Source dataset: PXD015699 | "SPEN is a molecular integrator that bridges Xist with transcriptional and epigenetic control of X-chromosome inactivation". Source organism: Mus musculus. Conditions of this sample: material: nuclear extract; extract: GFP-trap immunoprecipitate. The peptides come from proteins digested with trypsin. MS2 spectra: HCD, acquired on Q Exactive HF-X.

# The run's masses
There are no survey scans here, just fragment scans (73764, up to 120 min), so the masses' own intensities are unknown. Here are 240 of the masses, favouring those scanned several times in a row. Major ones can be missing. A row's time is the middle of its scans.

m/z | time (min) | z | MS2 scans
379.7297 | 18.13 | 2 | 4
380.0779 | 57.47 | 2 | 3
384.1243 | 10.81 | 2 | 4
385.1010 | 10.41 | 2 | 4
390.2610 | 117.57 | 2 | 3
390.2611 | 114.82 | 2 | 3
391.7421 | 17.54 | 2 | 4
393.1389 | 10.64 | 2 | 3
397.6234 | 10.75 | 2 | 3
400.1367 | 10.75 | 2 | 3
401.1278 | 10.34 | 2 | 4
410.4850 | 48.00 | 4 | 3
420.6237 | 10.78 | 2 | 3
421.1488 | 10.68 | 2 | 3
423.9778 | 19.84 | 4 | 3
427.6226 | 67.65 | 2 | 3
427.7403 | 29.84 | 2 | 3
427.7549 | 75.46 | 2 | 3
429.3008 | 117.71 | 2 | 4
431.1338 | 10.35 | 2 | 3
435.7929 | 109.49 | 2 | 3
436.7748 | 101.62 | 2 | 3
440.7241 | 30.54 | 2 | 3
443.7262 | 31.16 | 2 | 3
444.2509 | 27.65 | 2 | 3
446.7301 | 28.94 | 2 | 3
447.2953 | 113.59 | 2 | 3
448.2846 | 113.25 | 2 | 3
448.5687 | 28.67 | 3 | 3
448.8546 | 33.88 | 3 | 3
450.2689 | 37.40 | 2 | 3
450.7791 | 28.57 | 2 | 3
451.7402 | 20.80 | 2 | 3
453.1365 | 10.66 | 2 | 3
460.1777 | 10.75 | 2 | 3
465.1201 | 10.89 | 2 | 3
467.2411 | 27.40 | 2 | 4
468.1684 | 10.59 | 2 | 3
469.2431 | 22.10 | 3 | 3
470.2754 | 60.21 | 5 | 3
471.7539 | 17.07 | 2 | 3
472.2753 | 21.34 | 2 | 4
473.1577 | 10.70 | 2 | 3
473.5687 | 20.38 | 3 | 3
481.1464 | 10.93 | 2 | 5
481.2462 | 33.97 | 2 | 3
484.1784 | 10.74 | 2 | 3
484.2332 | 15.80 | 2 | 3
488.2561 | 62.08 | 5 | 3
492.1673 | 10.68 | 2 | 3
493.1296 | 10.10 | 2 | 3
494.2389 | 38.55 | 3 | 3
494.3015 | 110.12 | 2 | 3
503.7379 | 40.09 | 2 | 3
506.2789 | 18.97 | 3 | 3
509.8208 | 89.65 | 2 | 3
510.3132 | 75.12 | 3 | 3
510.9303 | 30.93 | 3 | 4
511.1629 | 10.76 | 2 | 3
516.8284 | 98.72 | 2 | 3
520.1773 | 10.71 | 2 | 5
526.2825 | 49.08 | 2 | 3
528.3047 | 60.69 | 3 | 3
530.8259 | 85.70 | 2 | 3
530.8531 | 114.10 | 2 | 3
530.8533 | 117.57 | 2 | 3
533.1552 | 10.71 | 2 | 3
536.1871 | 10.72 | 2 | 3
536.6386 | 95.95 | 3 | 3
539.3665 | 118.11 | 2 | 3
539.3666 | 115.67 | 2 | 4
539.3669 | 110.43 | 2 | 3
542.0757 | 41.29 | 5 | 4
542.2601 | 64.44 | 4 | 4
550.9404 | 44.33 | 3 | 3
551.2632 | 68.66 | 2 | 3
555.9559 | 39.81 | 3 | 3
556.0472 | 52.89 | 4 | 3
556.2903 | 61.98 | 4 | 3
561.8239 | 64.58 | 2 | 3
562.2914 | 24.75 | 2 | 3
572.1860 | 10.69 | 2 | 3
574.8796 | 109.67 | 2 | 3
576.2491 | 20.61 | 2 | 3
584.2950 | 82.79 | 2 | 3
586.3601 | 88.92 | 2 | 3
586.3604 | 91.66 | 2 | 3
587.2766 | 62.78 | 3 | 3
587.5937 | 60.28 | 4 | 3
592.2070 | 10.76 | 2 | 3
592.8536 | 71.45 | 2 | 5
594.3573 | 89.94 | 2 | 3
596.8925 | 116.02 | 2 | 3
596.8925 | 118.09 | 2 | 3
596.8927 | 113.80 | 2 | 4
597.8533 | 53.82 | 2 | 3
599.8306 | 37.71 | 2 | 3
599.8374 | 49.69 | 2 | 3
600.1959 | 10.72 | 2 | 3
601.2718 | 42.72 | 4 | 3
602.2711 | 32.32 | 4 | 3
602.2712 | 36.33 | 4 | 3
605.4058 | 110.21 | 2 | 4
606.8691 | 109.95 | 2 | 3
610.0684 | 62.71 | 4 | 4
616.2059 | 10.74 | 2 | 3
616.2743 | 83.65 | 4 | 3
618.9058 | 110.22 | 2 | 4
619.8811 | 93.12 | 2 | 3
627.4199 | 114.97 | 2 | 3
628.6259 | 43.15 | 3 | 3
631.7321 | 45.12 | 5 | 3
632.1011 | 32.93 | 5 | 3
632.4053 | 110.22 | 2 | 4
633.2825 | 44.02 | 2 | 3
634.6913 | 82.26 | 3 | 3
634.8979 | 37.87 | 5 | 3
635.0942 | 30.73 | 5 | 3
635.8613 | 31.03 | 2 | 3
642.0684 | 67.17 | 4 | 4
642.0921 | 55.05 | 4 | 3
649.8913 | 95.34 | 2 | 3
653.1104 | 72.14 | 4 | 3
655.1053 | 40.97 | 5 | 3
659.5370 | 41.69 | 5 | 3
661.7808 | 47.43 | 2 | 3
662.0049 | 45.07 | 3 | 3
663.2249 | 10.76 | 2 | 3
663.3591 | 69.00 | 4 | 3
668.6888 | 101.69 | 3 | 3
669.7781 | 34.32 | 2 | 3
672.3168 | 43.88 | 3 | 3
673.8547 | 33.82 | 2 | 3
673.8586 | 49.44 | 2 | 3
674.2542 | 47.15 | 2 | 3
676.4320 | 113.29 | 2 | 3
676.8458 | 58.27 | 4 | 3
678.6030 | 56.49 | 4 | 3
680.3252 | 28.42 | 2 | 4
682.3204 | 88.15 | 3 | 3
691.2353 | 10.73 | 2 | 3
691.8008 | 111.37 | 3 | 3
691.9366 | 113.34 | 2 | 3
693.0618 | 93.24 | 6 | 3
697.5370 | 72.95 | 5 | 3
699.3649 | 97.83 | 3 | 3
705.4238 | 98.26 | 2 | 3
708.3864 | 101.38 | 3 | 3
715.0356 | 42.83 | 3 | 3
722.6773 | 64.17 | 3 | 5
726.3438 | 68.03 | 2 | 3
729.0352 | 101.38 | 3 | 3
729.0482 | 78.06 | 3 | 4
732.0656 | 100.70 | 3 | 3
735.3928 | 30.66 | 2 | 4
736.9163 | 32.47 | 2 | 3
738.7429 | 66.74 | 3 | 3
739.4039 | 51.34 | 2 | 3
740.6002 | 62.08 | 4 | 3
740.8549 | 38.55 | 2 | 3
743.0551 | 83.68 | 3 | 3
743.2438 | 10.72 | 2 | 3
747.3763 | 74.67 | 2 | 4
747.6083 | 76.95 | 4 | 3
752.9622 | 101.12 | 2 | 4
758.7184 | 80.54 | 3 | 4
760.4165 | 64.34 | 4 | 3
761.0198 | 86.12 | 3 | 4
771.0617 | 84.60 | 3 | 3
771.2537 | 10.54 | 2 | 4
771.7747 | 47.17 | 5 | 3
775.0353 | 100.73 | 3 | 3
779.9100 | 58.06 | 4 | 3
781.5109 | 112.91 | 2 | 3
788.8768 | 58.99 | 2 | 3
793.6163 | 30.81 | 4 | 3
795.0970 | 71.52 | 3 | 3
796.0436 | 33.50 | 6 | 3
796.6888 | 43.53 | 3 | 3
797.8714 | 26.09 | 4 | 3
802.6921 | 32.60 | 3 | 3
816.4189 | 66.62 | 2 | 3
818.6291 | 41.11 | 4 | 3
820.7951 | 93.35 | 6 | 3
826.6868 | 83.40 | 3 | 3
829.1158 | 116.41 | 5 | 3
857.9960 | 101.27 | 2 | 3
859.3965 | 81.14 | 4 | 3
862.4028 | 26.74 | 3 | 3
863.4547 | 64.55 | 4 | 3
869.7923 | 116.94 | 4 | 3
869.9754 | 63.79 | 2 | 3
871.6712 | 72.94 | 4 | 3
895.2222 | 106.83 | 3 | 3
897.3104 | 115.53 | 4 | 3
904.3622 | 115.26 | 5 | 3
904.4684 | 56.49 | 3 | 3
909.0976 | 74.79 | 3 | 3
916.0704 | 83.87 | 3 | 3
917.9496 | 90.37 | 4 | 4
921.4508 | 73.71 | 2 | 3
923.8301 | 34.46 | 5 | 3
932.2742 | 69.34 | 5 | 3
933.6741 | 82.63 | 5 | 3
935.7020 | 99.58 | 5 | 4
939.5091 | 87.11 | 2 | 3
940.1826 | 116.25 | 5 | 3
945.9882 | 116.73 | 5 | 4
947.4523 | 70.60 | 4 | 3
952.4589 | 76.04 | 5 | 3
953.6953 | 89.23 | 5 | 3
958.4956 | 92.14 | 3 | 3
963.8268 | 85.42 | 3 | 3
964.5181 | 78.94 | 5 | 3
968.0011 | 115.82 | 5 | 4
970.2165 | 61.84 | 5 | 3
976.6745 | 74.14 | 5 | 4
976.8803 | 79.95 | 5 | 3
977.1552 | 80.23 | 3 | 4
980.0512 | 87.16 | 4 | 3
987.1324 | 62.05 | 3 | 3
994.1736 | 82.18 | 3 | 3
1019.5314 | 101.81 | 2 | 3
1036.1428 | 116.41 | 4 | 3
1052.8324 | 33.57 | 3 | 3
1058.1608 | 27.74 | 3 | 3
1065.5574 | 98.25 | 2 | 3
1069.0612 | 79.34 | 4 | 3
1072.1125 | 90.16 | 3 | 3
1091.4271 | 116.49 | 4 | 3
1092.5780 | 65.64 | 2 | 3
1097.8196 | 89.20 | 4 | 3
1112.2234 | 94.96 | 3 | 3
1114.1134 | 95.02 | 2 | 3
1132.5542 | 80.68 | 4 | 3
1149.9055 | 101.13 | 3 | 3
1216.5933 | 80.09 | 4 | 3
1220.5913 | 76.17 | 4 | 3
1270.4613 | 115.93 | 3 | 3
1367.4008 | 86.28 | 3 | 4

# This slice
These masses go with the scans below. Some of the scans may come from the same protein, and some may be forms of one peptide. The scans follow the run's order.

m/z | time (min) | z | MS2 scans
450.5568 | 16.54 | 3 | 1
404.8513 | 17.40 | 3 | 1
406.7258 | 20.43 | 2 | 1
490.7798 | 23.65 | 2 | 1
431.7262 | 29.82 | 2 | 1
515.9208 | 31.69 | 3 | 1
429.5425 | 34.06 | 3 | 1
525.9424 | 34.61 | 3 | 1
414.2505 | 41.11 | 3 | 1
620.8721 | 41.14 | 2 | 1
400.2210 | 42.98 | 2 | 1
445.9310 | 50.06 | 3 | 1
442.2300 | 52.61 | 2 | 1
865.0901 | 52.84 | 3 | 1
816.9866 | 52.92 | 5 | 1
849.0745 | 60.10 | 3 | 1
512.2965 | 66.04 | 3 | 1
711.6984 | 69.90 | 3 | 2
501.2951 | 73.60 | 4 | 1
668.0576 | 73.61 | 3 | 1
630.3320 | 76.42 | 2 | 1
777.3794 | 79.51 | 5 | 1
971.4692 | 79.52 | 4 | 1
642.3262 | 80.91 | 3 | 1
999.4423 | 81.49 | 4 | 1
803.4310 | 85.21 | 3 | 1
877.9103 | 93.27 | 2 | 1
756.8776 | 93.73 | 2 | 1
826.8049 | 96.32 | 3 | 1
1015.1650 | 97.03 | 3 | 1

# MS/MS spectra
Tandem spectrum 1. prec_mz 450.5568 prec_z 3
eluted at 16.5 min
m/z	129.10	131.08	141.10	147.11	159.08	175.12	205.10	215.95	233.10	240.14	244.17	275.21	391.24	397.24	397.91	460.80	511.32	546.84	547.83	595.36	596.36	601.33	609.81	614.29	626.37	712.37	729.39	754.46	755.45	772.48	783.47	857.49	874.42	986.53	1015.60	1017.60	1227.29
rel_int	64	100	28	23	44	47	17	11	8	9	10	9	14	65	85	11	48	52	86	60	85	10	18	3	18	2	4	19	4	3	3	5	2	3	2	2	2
Assignments: 129.10 (y1-H2O), 147.11 (y1), 609.81 (y10++), 205.10 (a2), 244.17 (y2), 601.33 (y5), 233.10 (b2), 857.49 (y7), 729.39 (y6), 986.53 (y8), 712.37 (y6-NH3)
Hits:
* MTMEKQKDNPK (90%)
Source protein: Calcium homeostasis endoplasmic reticulum protein (Cherp, Q8CGZ0)

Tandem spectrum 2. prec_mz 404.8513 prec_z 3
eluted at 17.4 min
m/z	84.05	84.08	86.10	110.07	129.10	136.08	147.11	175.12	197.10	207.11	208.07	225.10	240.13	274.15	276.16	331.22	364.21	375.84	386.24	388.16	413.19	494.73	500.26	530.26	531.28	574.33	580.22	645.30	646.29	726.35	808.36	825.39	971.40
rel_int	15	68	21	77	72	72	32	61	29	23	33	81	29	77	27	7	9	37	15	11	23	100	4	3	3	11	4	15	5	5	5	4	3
Assignments: 494.73 (y7++), 225.10 (b2), 274.15 (y4++), 110.07 (imm(H)), 136.08 (imm(Y)), 175.12 (y1), 375.84 (y8+++), 197.10 (a2), 413.19 (y6++), 84.05 (imm(E-H2O)), 645.30 (y5-NH3), 388.16 (b3), 331.22 (y2), 808.36 (y6-NH3), 825.39 (y6), 530.26 (y4-NH3)
Hits:
* SHYYDSERR (99%)
Source protein: Histone-lysine N-methyltransferase SETD2 (Setd2, E9Q5F9)

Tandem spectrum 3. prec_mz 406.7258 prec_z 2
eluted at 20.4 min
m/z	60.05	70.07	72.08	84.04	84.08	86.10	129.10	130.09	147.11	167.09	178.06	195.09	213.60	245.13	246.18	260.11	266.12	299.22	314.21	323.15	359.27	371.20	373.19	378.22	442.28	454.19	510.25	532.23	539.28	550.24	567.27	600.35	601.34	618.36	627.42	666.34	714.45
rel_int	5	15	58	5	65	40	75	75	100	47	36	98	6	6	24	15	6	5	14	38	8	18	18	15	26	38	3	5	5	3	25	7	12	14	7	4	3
Assignments: 147.11 (y1), 195.09 (b2), 130.09 (y1-NH3), 129.10 (y1-H2O), 84.08 (imm(K-NH3)), 72.08 (imm(V)), 167.09 (a2), 86.10 (imm(L/I)), 323.15 (b3), 454.19 (b4), 567.27 (b5), 246.18 (y2), 373.19 (internal QML), 378.22 (y6++), 260.11 (internal QM), 618.36 (y5), 601.34 (y5-NH3), 359.27 (y3), 245.13 (internal ML), 84.04 (imm(Q-NH3)), 539.28 (a5), 666.34 (b6), 550.24 (b5-NH3), 510.25 (internal HQML)
Hits:
* GHQMLVK (99%)
Source protein: Calcium homeostasis endoplasmic reticulum protein (Cherp, Q8CGZ0)

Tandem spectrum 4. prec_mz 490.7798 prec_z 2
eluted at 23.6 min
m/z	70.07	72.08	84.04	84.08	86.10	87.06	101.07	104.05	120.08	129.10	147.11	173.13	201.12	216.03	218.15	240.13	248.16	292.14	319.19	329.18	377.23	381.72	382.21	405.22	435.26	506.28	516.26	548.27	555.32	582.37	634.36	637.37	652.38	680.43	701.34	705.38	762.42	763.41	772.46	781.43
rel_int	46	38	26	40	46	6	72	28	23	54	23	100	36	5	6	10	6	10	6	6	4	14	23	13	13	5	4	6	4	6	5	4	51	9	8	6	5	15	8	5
Assignments: 173.13 (a2), 101.07 (imm(Q)), 129.10 (y1-H2O), 652.38 (y6), 70.07 (imm(P)), 86.10 (imm(L/I)), 84.08 (imm(K-NH3)), 201.12 (b2), 84.04 (imm(Q-NH3)), 382.21 (y7-NH3++), 147.11 (y1), 763.41 (y7-NH3), 381.72 (y7-H2O++), 405.22 (internal PGHL), 292.14 (internal PGH), 248.16 (y2), 329.18 (b3), 634.36 (y6-H2O), 762.42 (y7-H2O), 555.32 (y5)
Hits:
* SLQPGHLTK (99%)
Source protein: Midasin (Mdn1, A2ANY6)

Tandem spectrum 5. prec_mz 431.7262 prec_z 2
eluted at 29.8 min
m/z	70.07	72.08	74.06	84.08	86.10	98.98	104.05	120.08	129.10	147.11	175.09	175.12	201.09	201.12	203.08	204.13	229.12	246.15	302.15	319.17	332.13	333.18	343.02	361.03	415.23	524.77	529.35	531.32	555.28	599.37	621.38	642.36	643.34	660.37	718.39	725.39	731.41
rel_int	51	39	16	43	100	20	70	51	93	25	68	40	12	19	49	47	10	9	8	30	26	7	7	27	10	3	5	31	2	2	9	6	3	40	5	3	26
Assignments: 86.10 (imm(L/I)), 104.05 (imm(M)), 175.09 (a2), 203.08 (b2), 660.37 (y6), 175.12 (y1), 72.08 (imm(V)), 531.32 (y5), 319.17 (y3), 731.41 (y7), 332.13 (b3), 201.12 (internal EV-CO), 201.09 (internal AE), 229.12 (internal EV), 415.23 (y4-NH3), 302.15 (y3-NH3), 642.36 (y6-H2O), 643.34 (y6-NH3)
Hits:
* MAEVIGSR (98%)
Source protein: Midasin (Mdn1, A2ANY6)

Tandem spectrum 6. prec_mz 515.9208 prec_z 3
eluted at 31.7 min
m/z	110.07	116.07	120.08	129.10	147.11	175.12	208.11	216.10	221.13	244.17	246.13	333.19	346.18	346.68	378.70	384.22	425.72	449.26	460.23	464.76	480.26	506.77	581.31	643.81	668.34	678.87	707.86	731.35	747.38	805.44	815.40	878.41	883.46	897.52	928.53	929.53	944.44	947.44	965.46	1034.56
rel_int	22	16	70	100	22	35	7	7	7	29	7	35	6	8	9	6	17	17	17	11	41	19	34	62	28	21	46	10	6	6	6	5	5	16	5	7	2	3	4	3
Assignments: 120.08 (imm(F)), 643.81 (y11++), 707.86 (y12++), 480.26 (y4), 175.12 (y1), 333.19 (y3), 581.31 (y5), 668.34 (y6), 731.35 (b6), 815.40 (y7), 878.41 (b7), 965.46 (b8), 947.44 (b8-H2O), 944.44 (y8)
Hits:
* MKARDEFSTFGTR (99%)
Source protein: Calcium homeostasis endoplasmic reticulum protein (Cherp, Q8CGZ0)

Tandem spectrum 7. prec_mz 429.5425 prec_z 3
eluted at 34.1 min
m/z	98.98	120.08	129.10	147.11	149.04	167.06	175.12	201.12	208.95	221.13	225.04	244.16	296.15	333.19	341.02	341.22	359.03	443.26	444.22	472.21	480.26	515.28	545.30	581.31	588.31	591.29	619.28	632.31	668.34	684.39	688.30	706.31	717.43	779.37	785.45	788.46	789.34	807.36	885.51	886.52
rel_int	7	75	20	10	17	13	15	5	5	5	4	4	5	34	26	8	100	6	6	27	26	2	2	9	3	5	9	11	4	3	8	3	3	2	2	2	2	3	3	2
Compared with scan 6, the neutral mass is about 259.13 Da lighter. The peaks in common include that scan's y1, y3, y4, y5 and y6. Moved by the same mass: scan 6's b6 to 472.21 (b4 here), b7 to 619.28 (b5 here).
Assignments: 120.08 (imm(F)), 333.19 (y3), 472.21 (b4), 480.26 (y4), 175.12 (y1), 619.28 (b5), 581.31 (y5), 688.30 (b6-H2O), 444.22 (a4), 591.29 (a5), 668.34 (y6), 807.36 (b7), 779.37 (a7)
Hits:
* ARDEFSTFGTR (99%)
Source protein: Calcium homeostasis endoplasmic reticulum protein (Cherp, Q8CGZ0)

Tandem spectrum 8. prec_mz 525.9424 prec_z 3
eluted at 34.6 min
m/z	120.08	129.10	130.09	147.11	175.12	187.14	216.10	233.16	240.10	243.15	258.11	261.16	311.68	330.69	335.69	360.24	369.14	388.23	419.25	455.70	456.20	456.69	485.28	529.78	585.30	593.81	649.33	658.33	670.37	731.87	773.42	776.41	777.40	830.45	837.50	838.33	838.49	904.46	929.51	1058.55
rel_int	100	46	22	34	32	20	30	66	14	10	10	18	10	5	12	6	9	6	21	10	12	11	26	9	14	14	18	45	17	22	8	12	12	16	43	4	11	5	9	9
Assignments: 120.08 (imm(F)), 233.16 (a2), 129.10 (y1-H2O), 658.33 (y11++), 147.11 (y1), 130.09 (y1-NH3), 731.87 (y12++), 649.33 (y11-H2O++), 261.16 (b2), 830.45 (y7), 593.81 (y10++), 240.10 (internal EQ-H2O), 585.30 (y10-NH3++), 258.11 (internal EQ), 243.15 (b2-H2O), 529.78 (y9++), 929.51 (y8), 1058.55 (y9)
Hits:
* LFEQEVAQREAQK (99%)
Source protein: Histone-lysine N-methyltransferase SETD2 (Setd2, E9Q5F9)

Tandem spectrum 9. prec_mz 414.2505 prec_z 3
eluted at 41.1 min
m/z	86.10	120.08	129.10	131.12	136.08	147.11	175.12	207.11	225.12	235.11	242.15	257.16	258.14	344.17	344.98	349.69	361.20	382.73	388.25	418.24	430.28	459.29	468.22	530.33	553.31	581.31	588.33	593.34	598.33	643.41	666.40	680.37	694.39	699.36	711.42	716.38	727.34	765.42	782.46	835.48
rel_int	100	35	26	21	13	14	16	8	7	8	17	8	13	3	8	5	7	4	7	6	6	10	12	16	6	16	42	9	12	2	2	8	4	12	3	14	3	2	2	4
Assignments: 86.10 (imm(L/I)), 129.10 (y1-H2O), 242.15 (internal LQ), 530.33 (y5), 581.31 (b5-NH3), 147.11 (y1), 258.14 (y2-NH3), 468.22 (b4-NH3), 598.33 (b5), 459.29 (y4), 257.16 (y2-H2O), 388.25 (y3), 418.24 (b8-H2O++), 382.73 (b7-H2O++), 694.39 (b6-NH3), 835.48 (b8-H2O), 711.42 (b6), 643.41 (y6), 782.46 (b7), 765.42 (b7-NH3)
Hits:
* QARELLAALQK (99%)
Source protein: Calcium homeostasis endoplasmic reticulum protein (Cherp, Q8CGZ0)

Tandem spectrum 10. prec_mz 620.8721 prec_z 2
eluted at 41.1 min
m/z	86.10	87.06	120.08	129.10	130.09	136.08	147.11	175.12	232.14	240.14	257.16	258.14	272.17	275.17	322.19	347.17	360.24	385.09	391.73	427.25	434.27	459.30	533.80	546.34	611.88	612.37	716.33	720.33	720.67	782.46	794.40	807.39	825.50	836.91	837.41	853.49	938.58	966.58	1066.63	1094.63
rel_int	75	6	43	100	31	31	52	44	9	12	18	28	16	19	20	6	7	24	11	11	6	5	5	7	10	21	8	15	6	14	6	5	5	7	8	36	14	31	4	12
The same neutral mass as scan 9, at another charge and at about the same time. Shared peaks include that scan's b7, y1 and y4.
Assignments: 129.10 (y1-H2O), 86.10 (imm(L/I)), 147.11 (y1), 853.49 (b8), 966.58 (b9), 130.09 (y1-NH3), 258.14 (y2-NH3), 612.37 (precursor-NH3++), 275.17 (y2), 257.16 (y2-H2O), 782.46 (b7), 938.58 (a9), 1094.63 (b10), 427.25 (b8++), 391.73 (b7++), 434.27 (y8-H2O++), 825.50 (a8), 459.30 (y4)
Hits:
* QARELLAALQK (90%)
Source protein: Calcium homeostasis endoplasmic reticulum protein (Cherp, Q8CGZ0)

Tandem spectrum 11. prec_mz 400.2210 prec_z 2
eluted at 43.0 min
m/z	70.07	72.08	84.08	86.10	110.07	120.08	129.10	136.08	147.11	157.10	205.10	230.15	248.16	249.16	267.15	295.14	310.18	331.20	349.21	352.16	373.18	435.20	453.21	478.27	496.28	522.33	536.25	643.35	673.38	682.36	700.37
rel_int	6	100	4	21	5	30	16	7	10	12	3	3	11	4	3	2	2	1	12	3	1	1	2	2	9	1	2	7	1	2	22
Assignments: 72.08 (imm(V)), 120.08 (imm(F)), 700.37 (y6), 129.10 (a2), 349.21 (y3), 157.10 (b2), 248.16 (y2), 147.11 (y1), 496.28 (y4), 643.35 (y5), 84.08 (imm(K-NH3)), 352.16 (internal GFF), 267.15 (internal FF-CO), 230.15 (y2-H2O), 205.10 (internal GF), 478.27 (y4-H2O), 453.21 (internal GFFT), 295.14 (internal FF), 682.36 (y6-H2O), 331.20 (y3-H2O)
Hits:
* VGFFTTK (99%)
Source protein: Histone-lysine N-methyltransferase SETD2 (Setd2, E9Q5F9)

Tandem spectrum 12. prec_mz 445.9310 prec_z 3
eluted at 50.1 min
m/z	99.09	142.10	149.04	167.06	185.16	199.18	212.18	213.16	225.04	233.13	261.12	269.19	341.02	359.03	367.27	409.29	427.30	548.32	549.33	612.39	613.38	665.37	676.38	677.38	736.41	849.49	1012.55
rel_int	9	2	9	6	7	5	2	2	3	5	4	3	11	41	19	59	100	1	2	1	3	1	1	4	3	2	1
Assignments: 199.18 (a2), 736.41 (y6), 849.49 (y7), 1012.55 (y8), 665.37 (y5)
Hits:
* IIPYIASQFRK (90%)
Source protein: Midasin (Mdn1, A2ANY6)

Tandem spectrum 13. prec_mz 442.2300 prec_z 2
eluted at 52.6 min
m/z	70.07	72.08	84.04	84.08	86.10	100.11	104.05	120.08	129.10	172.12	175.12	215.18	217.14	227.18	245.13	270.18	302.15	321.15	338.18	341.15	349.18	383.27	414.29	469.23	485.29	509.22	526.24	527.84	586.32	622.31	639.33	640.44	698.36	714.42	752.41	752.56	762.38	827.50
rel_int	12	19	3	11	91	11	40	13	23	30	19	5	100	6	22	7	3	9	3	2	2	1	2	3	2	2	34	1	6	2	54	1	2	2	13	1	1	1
Assignments: 217.14 (a2), 86.10 (imm(L/I)), 639.33 (y5), 104.05 (imm(M)), 526.24 (y4), 245.13 (b2), 175.12 (y1), 752.41 (y6), 321.15 (y2-NH3), 227.18 (internal LL), 338.18 (y2), 469.23 (y3), 302.15 (internal LGM), 509.22 (y4-NH3)
Hits:
* MLLGMYR (99%)
Source protein: Midasin (Mdn1, A2ANY6)

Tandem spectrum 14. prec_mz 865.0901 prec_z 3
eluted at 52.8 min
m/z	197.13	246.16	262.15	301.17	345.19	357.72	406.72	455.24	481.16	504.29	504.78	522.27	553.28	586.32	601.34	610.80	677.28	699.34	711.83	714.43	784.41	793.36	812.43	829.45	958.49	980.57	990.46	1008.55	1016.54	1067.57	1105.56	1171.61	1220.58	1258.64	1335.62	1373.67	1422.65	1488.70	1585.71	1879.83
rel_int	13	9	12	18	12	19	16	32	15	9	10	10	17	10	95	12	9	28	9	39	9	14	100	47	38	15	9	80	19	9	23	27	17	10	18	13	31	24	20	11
Assignments: 812.43 (b7), 601.34 (y5), 1008.55 (b9), 829.45 (y7), 714.43 (y6), 958.49 (y8), 455.24 (b8++), 1422.65 (y12), 699.34 (b6), 1171.61 (b10), 1488.70 (b13), 1105.56 (y9), 1585.71 (y13), 357.72 (y6++), 1335.62 (y11), 301.17 (y5++), 1220.58 (y10), 553.28 (y9++), 406.72 (b7++), 481.16 (internal YSDD), 793.36 (y13++), 1373.67 (b12), 197.13 (internal PV), 345.19 (b3), 262.15 (y2), 610.80 (y10++), 1879.83 (b16), 1258.64 (b11), 504.78 (b9++), 677.28 (internal PVYSDD), 504.29 (y4), 711.83 (y12++)
Hits:
* TSRPQELPVYSDDFEDLPNKSR (99%)
Source protein: Histone-lysine N-methyltransferase SETD2 (Setd2, E9Q5F9)

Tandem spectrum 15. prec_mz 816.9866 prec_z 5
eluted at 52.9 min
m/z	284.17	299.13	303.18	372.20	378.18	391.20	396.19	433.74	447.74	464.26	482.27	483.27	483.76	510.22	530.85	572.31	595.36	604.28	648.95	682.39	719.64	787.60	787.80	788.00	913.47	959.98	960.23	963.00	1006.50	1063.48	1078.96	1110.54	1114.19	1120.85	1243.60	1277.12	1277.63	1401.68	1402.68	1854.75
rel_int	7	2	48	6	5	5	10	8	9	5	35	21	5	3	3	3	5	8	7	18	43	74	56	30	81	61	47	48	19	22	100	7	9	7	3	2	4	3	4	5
Assignments: 1078.96 (y17++), 913.47 (b18++), 963.00 (b19++), 303.18 (y2), 719.64 (y17+++), 447.74 (b10++), 1114.19 (b31+++), 604.28 (y4), 648.95 (y15+++), 372.20 (b4), 391.20 (b9++), 510.22 (y11+++), 1243.60 (b13)
Hits:
* SAGRPPGTGLAYDRIQGQVPDSLTDDREEEEHWDQR (90%)
Source protein: Histone-lysine N-methyltransferase SETD2 (Setd2, E9Q5F9)

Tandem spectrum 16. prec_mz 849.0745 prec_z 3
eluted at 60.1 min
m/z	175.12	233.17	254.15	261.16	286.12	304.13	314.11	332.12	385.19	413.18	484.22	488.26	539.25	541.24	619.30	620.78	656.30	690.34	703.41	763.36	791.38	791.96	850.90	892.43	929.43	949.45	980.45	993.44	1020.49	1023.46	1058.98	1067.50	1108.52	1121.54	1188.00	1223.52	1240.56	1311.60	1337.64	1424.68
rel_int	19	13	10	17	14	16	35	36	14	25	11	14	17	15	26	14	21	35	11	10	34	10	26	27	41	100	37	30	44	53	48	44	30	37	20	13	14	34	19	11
Assignments: no ion series assigned
Hits: no peptide assigned

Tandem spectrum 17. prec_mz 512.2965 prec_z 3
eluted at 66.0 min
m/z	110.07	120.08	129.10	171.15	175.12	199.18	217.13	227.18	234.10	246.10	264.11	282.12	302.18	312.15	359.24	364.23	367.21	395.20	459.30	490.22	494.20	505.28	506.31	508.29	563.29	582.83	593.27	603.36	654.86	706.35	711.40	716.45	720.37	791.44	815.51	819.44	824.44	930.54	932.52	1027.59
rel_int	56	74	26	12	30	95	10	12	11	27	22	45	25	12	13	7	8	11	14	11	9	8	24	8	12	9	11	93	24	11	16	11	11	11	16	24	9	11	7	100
Assignments: 1027.59 (y9), 199.18 (a2), 603.36 (y5), 120.08 (imm(F)), 110.07 (imm(H)), 282.12 (internal GSH), 175.12 (y1), 302.18 (y5++), 506.31 (y4), 654.86 (y12++), 819.44 (b8), 264.11 (internal GSH-H2O), 815.51 (y7), 711.40 (y13++), 359.24 (y3), 227.18 (b2), 312.15 (internal PDV), 716.45 (y6), 791.44 (a8), 720.37 (b7), 930.54 (y8), 395.20 (internal IGSH), 582.83 (y10++), 508.29 (b5), 932.52 (b9)
Hits:
* LIGSHPDVLPFALR (99%)
Source protein: Midasin (Mdn1, A2ANY6)

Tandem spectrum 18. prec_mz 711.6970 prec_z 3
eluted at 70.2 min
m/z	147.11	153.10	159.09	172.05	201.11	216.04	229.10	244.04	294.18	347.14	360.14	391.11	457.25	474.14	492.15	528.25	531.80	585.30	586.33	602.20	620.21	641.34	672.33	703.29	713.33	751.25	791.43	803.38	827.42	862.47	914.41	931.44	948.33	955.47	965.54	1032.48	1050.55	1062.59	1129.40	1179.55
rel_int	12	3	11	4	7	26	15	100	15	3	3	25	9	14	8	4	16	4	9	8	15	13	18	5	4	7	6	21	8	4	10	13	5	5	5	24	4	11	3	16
Assignments: 641.34 (b5), 147.11 (y1), 159.09 (imm(W)), 827.42 (b6), 791.43 (y7), 955.47 (b7), 528.25 (b4), 862.47 (y8), 1050.55 (y10)
Hits:
* RQDQLWQQSTAGLTEMLK (90%)
Source protein: Midasin (Mdn1, A2ANY6)

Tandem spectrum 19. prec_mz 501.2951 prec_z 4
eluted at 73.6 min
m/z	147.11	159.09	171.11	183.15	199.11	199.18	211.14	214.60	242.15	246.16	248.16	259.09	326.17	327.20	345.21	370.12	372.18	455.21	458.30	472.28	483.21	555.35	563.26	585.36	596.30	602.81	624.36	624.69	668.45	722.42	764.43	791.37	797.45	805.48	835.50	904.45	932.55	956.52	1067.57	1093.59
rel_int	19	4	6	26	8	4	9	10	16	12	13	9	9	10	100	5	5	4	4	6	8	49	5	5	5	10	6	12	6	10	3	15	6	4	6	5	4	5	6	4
Assignments: 345.21 (y3), 555.35 (y5), 183.15 (internal LP-CO), 147.11 (y1), 242.15 (b2), 248.16 (y2), 327.20 (y3-H2O), 211.14 (internal LP), 259.09 (internal EE), 483.21 (b4-NH3), 199.11 (internal PT), 171.11 (internal PT-CO), 472.28 (internal KTLE), 596.30 (b5-NH3), 372.18 (internal EEI), 458.30 (y4), 764.43 (b13-NH3++)
Hits:
* LQEEIIKTLEHLPIPTK (99%)
Source protein: Histone-lysine N-methyltransferase SETD2 (Setd2, E9Q5F9)

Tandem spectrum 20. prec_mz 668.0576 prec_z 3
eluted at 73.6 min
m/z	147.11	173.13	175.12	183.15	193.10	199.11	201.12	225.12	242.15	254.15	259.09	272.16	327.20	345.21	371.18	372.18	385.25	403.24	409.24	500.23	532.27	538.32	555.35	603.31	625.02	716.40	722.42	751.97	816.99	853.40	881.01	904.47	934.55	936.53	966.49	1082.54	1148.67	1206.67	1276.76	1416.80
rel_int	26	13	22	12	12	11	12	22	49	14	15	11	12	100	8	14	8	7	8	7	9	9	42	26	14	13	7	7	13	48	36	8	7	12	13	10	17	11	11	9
Same neutral mass as scan 19, in a different charge state and at about the same time. The peaks in common include scan 19's b2, y1, y3 and y5.
Assignments: 345.21 (y3), 242.15 (b2), 555.35 (y5), 881.01 (y15++), 147.11 (y1), 225.12 (b2-NH3), 1148.67 (y10), 259.09 (internal EE), 372.18 (internal EEI), 936.53 (y16-NH3++), 327.20 (y3-H2O), 199.11 (internal PT), 1276.76 (y11), 538.32 (y5-NH3), 409.24 (internal PIPT), 751.97 (y13++), 500.23 (b4)
Hits:
* LQEEIIKTLEHLPIPTK (99%)
Source protein: Histone-lysine N-methyltransferase SETD2 (Setd2, E9Q5F9)
Probable second peptide in the scan: KGGPSAGDVEAIKNAIANASTLAEVER (4+, m/z 667.85): 175.12 (y1), 532.27 (y4), 603.31 (y5), 716.40 (y6), 904.47 (y8), 1082.54 (b12)

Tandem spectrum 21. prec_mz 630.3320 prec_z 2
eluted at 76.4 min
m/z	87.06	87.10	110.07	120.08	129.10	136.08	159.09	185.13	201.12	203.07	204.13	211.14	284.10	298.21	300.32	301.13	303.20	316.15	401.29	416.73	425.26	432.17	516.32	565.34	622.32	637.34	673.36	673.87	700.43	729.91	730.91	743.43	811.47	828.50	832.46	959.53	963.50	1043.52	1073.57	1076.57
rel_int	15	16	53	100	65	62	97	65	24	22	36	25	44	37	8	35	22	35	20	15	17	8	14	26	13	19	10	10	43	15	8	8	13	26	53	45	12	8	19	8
Assignments: 159.09 (imm(W)), 959.53 (y8), 284.10 (b2-NH3), 700.43 (y6), 301.13 (b2), 828.50 (y7), 401.29 (y3), 1073.57 (y9), 87.06 (imm(N)), 516.32 (y4), 811.47 (y7-NH3), 432.17 (b3)
Hits:
* WNMQALDIIR (99%)
Source protein: Midasin (Mdn1, A2ANY6)

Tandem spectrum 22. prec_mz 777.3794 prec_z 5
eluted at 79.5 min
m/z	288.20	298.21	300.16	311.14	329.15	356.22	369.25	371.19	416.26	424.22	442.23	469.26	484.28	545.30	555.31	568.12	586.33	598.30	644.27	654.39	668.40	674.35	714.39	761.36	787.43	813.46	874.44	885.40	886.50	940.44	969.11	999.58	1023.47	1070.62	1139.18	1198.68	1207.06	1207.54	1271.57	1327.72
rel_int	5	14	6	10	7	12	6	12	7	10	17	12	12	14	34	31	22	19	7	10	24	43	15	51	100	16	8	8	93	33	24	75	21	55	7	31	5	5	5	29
Assignments: 761.36 (y5), 969.11 (y24+++), 668.40 (b7), 1023.47 (y25+++), 598.30 (y4), 298.21 (b3), 469.26 (y3), 371.19 (internal AAVE), 874.44 (y6), 1139.18 (y28+++), 369.25 (b4), 300.16 (internal AVE)
Hits:
* LLAAVEAFYSPPSHDRPRNSEGWEQNGLYEFFR (90%)
Source protein: Calcium homeostasis endoplasmic reticulum protein (Cherp, Q8CGZ0)
Probable second peptide in the scan: LLEQALVIEEQLR (2+, m/z 777.45): 288.20 (y2), 356.22 (b3), 416.26 (y3), 484.28 (b4), 545.30 (y4), 555.31 (b5), 674.35 (y5), 787.43 (y6), 886.50 (y7), 999.58 (y8), 1070.62 (y9), 1198.68 (y10), 1327.72 (y11)

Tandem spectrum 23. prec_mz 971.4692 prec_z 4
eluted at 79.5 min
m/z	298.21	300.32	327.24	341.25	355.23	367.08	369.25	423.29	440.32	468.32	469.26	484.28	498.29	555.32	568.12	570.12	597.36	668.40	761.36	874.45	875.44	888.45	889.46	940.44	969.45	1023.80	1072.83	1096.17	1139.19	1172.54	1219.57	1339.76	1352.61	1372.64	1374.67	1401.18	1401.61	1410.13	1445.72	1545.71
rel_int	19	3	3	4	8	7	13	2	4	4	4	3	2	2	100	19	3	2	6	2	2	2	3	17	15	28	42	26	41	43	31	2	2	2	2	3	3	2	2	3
The same neutral mass as scan 22, at another charge and at about the same time. The peaks in common include scan 22's b3, b4, b7, y3, y5, y6 and y28+++.
Assignments: 1139.19 (y28+++), 1219.57 (y31+++), 1096.17 (y27+++), 298.21 (b3), 369.25 (b4), 355.23 (internal LAAV), 761.36 (y5), 341.25 (a4), 469.26 (y3), 468.32 (b5), 440.32 (a5), 597.36 (b6), 1545.71 (y12), 668.40 (b7), 1352.61 (y22-NH3++), 874.45 (y6)
Hits:
* LLAAVEAFYSPPSHDRPRNSEGWEQNGLYEFFR (90%)
Source protein: Calcium homeostasis endoplasmic reticulum protein (Cherp, Q8CGZ0)

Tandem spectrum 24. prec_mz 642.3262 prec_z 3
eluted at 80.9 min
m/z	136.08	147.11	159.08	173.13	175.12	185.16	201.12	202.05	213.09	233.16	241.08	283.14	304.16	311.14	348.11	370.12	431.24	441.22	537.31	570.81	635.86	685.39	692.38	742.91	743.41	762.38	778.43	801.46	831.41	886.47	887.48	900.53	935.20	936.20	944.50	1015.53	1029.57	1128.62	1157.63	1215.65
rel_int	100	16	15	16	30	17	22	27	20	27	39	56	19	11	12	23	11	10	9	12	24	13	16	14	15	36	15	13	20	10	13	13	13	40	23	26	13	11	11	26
Assignments: 241.08 (b2), 635.86 (y10++), 370.12 (b3), 213.09 (a2), 147.11 (y1), 743.41 (y12++ isotope), 778.43 (y13++), 742.91 (y12++), 1029.57 (y8), 900.53 (y7), 801.46 (y6), 685.39 (y11++), 570.81 (y9-NH3++), 1157.63 (y9), 431.24 (y3)
Hits:
* (-17.03)-QEEADVIQEVLEKHFK (99%)
Source protein: Midasin (Mdn1, A2ANY6)

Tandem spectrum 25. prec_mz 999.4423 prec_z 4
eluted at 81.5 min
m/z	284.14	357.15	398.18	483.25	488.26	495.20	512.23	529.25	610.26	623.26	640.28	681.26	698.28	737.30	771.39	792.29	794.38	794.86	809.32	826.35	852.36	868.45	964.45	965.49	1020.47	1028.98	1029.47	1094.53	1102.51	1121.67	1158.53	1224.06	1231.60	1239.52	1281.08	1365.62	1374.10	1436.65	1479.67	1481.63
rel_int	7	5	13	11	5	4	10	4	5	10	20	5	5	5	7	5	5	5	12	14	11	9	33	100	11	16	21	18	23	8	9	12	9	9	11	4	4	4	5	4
Assignments: 965.49 (y9), 964.45 (y17++), 1102.51 (y19++), 1029.47 (y18++ isotope), 640.28 (internal PWNNQ), 1094.53 (y10), 1028.98 (y18++), 826.35 (b7), 398.18 (internal PWN), 809.32 (b7-NH3), 483.25 (y9++), 1020.47 (y18-NH3++), 512.23 (internal PWNN), 868.45 (y8), 1231.60 (y11), 284.14 (internal PW), 771.39 (y7), 488.26 (y5), 698.28 (b6), 681.26 (b6-NH3), 794.38 (y14++)
Hits:
* DAPWNNQPDPNWNNQFEGPWNNQHEPPPWGGAQR (90%)
Source protein: Calcium homeostasis endoplasmic reticulum protein (Cherp, Q8CGZ0)

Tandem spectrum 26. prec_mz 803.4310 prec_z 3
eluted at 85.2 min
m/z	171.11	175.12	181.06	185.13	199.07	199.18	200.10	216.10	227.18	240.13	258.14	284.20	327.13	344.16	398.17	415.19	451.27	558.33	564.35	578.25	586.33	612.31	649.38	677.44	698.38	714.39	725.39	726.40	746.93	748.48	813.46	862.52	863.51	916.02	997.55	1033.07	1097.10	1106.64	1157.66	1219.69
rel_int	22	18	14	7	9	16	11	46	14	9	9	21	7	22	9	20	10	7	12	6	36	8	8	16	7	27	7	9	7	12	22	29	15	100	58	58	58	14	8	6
Assignments: 916.02 (y15++), 997.55 (y16++), 1097.10 (y18++), 1033.07 (y17++), 216.10 (b2), 862.52 (y7), 344.16 (b3), 415.19 (b4), 175.12 (y1), 677.44 (y5), 199.18 (internal LL-CO), 1106.64 (y9), 227.18 (internal LL), 564.35 (y4), 748.48 (y6), 200.10 (internal QA), 451.27 (y3), 199.07 (b2-NH3), 398.17 (b4-NH3), 612.31 (internal PTREQ), 725.39 (internal PTREQL), 327.13 (b3-NH3), 185.13 (internal AL), 578.25 (b5)
Hits:
* SQQAYPTREQLLMNALLYLR (99%)
Source protein: Midasin (Mdn1, A2ANY6)

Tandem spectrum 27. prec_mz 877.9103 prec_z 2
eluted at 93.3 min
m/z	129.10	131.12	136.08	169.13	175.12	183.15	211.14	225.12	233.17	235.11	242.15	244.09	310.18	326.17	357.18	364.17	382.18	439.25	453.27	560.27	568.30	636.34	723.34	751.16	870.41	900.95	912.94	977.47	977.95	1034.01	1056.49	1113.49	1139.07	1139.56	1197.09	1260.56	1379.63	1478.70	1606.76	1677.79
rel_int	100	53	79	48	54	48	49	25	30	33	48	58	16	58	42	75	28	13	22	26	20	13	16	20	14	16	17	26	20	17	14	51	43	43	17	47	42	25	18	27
Assignments: 129.10 (y1-H2O), 136.08 (imm(Y)), 364.17 (b3-H2O), 244.09 (internal GGE), 1113.49 (y9), 1260.56 (y10), 235.11 (b2), 382.18 (b3), 560.27 (y4), 310.18 (y2), 723.34 (y5), 870.41 (y6), 1056.49 (y8)
Hits:
* FSFLFGGEFYSYYK (99%)
Source protein: Calcium homeostasis endoplasmic reticulum protein (Cherp, Q8CGZ0)

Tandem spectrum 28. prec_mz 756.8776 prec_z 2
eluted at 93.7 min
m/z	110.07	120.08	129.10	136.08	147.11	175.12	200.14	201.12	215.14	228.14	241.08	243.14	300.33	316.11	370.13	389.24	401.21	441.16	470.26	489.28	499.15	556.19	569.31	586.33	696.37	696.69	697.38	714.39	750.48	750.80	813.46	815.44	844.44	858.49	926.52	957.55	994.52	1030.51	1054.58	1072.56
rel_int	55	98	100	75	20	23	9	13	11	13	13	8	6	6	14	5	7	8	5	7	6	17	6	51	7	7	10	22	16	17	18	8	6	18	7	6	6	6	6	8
Compared with scan 24, the neutral mass is about 412.22 Da lighter. Recurring here: scan 24's b2, b3 and y1. Moved by the same mass: scan 24's y6 to 389.24 (y3 here).
Assignments: 129.10 (y1-H2O), 147.11 (y1), 858.49 (y7), 556.19 (b5), 370.13 (b3), 241.08 (b2), 441.16 (b4), 1054.58 (y9-H2O), 389.24 (y3)
Hits:
* (-17.03)-QEEADVIQEVLEK (90%)
Source protein: Midasin (Mdn1, A2ANY6)

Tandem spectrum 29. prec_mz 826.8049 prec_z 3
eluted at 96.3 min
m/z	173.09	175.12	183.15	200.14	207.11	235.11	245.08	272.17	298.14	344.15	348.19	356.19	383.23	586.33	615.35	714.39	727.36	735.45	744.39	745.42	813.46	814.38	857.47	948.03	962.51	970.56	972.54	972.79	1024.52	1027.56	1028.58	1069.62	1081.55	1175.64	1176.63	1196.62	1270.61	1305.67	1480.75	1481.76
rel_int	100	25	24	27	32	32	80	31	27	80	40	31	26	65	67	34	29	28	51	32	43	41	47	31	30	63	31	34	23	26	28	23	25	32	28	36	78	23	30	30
Assignments: 615.35 (y7), 970.56 (y10), 744.39 (y8), 857.47 (y9), 348.19 (y4), 356.19 (b3), 727.36 (y8-NH3), 735.45 (b7-NH3), 200.14 (a2), 1069.62 (y11)
Hits:
* NLQLLAVSVASQNAVLLEGPIGSGK (90%)
Source protein: Midasin (Mdn1, A2ANY6)
Probable second peptide in the scan: EDVLSFIQSHNPLGP (2+, m/z 826.91): 173.09 (y2), 245.08 (b2), 344.15 (b3), 383.23 (y4), 962.51 (y9), 1196.62 (y11), 1270.61 (b11), 1480.75 (b13)

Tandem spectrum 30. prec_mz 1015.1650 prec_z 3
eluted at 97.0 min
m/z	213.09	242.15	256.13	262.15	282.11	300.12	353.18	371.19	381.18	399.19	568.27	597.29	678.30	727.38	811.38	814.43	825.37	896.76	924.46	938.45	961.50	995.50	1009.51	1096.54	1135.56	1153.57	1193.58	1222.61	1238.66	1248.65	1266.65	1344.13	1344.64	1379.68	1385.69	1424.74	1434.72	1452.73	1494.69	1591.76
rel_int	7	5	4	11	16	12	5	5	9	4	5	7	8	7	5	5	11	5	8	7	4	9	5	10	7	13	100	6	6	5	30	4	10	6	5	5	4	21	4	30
Assignments: 1193.58 (y11), 1266.65 (b12), 1591.76 (y15), 1452.73 (b13), 282.11 (internal PDS-H2O), 1153.57 (b11), 300.12 (internal PDS), 825.37 (y7), 262.15 (y2), 1096.54 (b10), 995.50 (b9), 924.46 (b8), 678.30 (y6), 213.09 (b2-H2O), 597.29 (y11++), 1135.56 (b11-H2O), 938.45 (y8), 1379.68 (y13), 1238.66 (a12), 1424.74 (a13), 371.19 (internal SVPS), 811.38 (b7), 568.27 (b11-H2O++), 399.19 (internal PDSV), 1434.72 (b13-H2O), 256.13 (internal PSA), 1494.69 (y14)
Hits:
* ETWGHSILATGLWPDSVPSALFATEDSR (99%)
Source protein: Midasin (Mdn1, A2ANY6)

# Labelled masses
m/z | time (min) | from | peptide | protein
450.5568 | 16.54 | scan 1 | MTMEKQKDNPK | Cherp
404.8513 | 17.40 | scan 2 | SHYYDSERR | Setd2
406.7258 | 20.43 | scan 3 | GHQMLVK | Cherp
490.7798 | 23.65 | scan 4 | SLQPGHLTK | Mdn1
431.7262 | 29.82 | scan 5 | MAEVIGSR | Mdn1
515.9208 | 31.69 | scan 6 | MKARDEFSTFGTR | Cherp
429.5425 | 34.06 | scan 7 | ARDEFSTFGTR | Cherp
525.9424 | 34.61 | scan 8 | LFEQEVAQREAQK | Setd2
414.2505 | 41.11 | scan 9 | QARELLAALQK | Cherp
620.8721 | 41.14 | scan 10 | QARELLAALQK | Cherp
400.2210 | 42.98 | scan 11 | VGFFTTK | Setd2
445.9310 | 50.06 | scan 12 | IIPYIASQFRK | Mdn1
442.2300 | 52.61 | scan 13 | MLLGMYR | Mdn1
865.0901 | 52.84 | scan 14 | TSRPQELPVYSDDFEDLPNKSR | Setd2
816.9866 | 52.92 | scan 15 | SAGRPPGTGLAYDRIQGQVPDSLTDDREEEEHWDQR | Setd2
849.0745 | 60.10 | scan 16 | not assigned | -
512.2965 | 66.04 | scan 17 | LIGSHPDVLPFALR | Mdn1
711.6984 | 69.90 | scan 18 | RQDQLWQQSTAGLTEMLK | Mdn1
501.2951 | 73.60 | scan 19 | LQEEIIKTLEHLPIPTK | Setd2
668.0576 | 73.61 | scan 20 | LQEEIIKTLEHLPIPTK | Setd2
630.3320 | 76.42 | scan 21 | WNMQALDIIR | Mdn1
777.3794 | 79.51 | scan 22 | LLAAVEAFYSPPSHDRPRNSEGWEQNGLYEFFR | Cherp
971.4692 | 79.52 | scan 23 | LLAAVEAFYSPPSHDRPRNSEGWEQNGLYEFFR | Cherp
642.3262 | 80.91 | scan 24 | (-17.03)-QEEADVIQEVLEKHFK | Mdn1
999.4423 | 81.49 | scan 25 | DAPWNNQPDPNWNNQFEGPWNNQHEPPPWGGAQR | Cherp
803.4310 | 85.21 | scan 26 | SQQAYPTREQLLMNALLYLR | Mdn1
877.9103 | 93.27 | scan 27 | FSFLFGGEFYSYYK | Cherp
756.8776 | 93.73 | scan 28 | (-17.03)-QEEADVIQEVLEK | Mdn1
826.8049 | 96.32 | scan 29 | NLQLLAVSVASQNAVLLEGPIGSGK | Mdn1
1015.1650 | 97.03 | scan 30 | ETWGHSILATGLWPDSVPSALFATEDSR | Mdn1

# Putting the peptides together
- Scans 1, 3, 6, 7, 9, 10, 22, 23, 25 and 27: 8 peptides of Calcium homeostasis endoplasmic reticulum protein (Cherp, Q8CGZ0). These scans cover residues 33-57, 229-239, 486-519, 695-727, 854-860 and 918-930 of its 936 residues.
- Scans 2, 8, 11, 14, 15, 19 and 20: 6 peptides of Histone-lysine N-methyltransferase SETD2 (Setd2, E9Q5F9). These scans cover residues 426-434, 1168-1189, 1284-1319, 1622-1628, 1770-1786 and 2097-2109 of its 2537 residues.
- Scans 4, 5, 12, 13, 17, 18, 21, 24, 26, 28, 29 and 30: 12 peptides of Midasin (Mdn1, A2ANY6). These scans cover residues 101-114, 311-335, 367-373, 590-597, 1309-1324, 2418-2445, 2594-2603, 3479-3498, 4365-4382, 4544-4552 and 5351-5361 of its 5589 residues.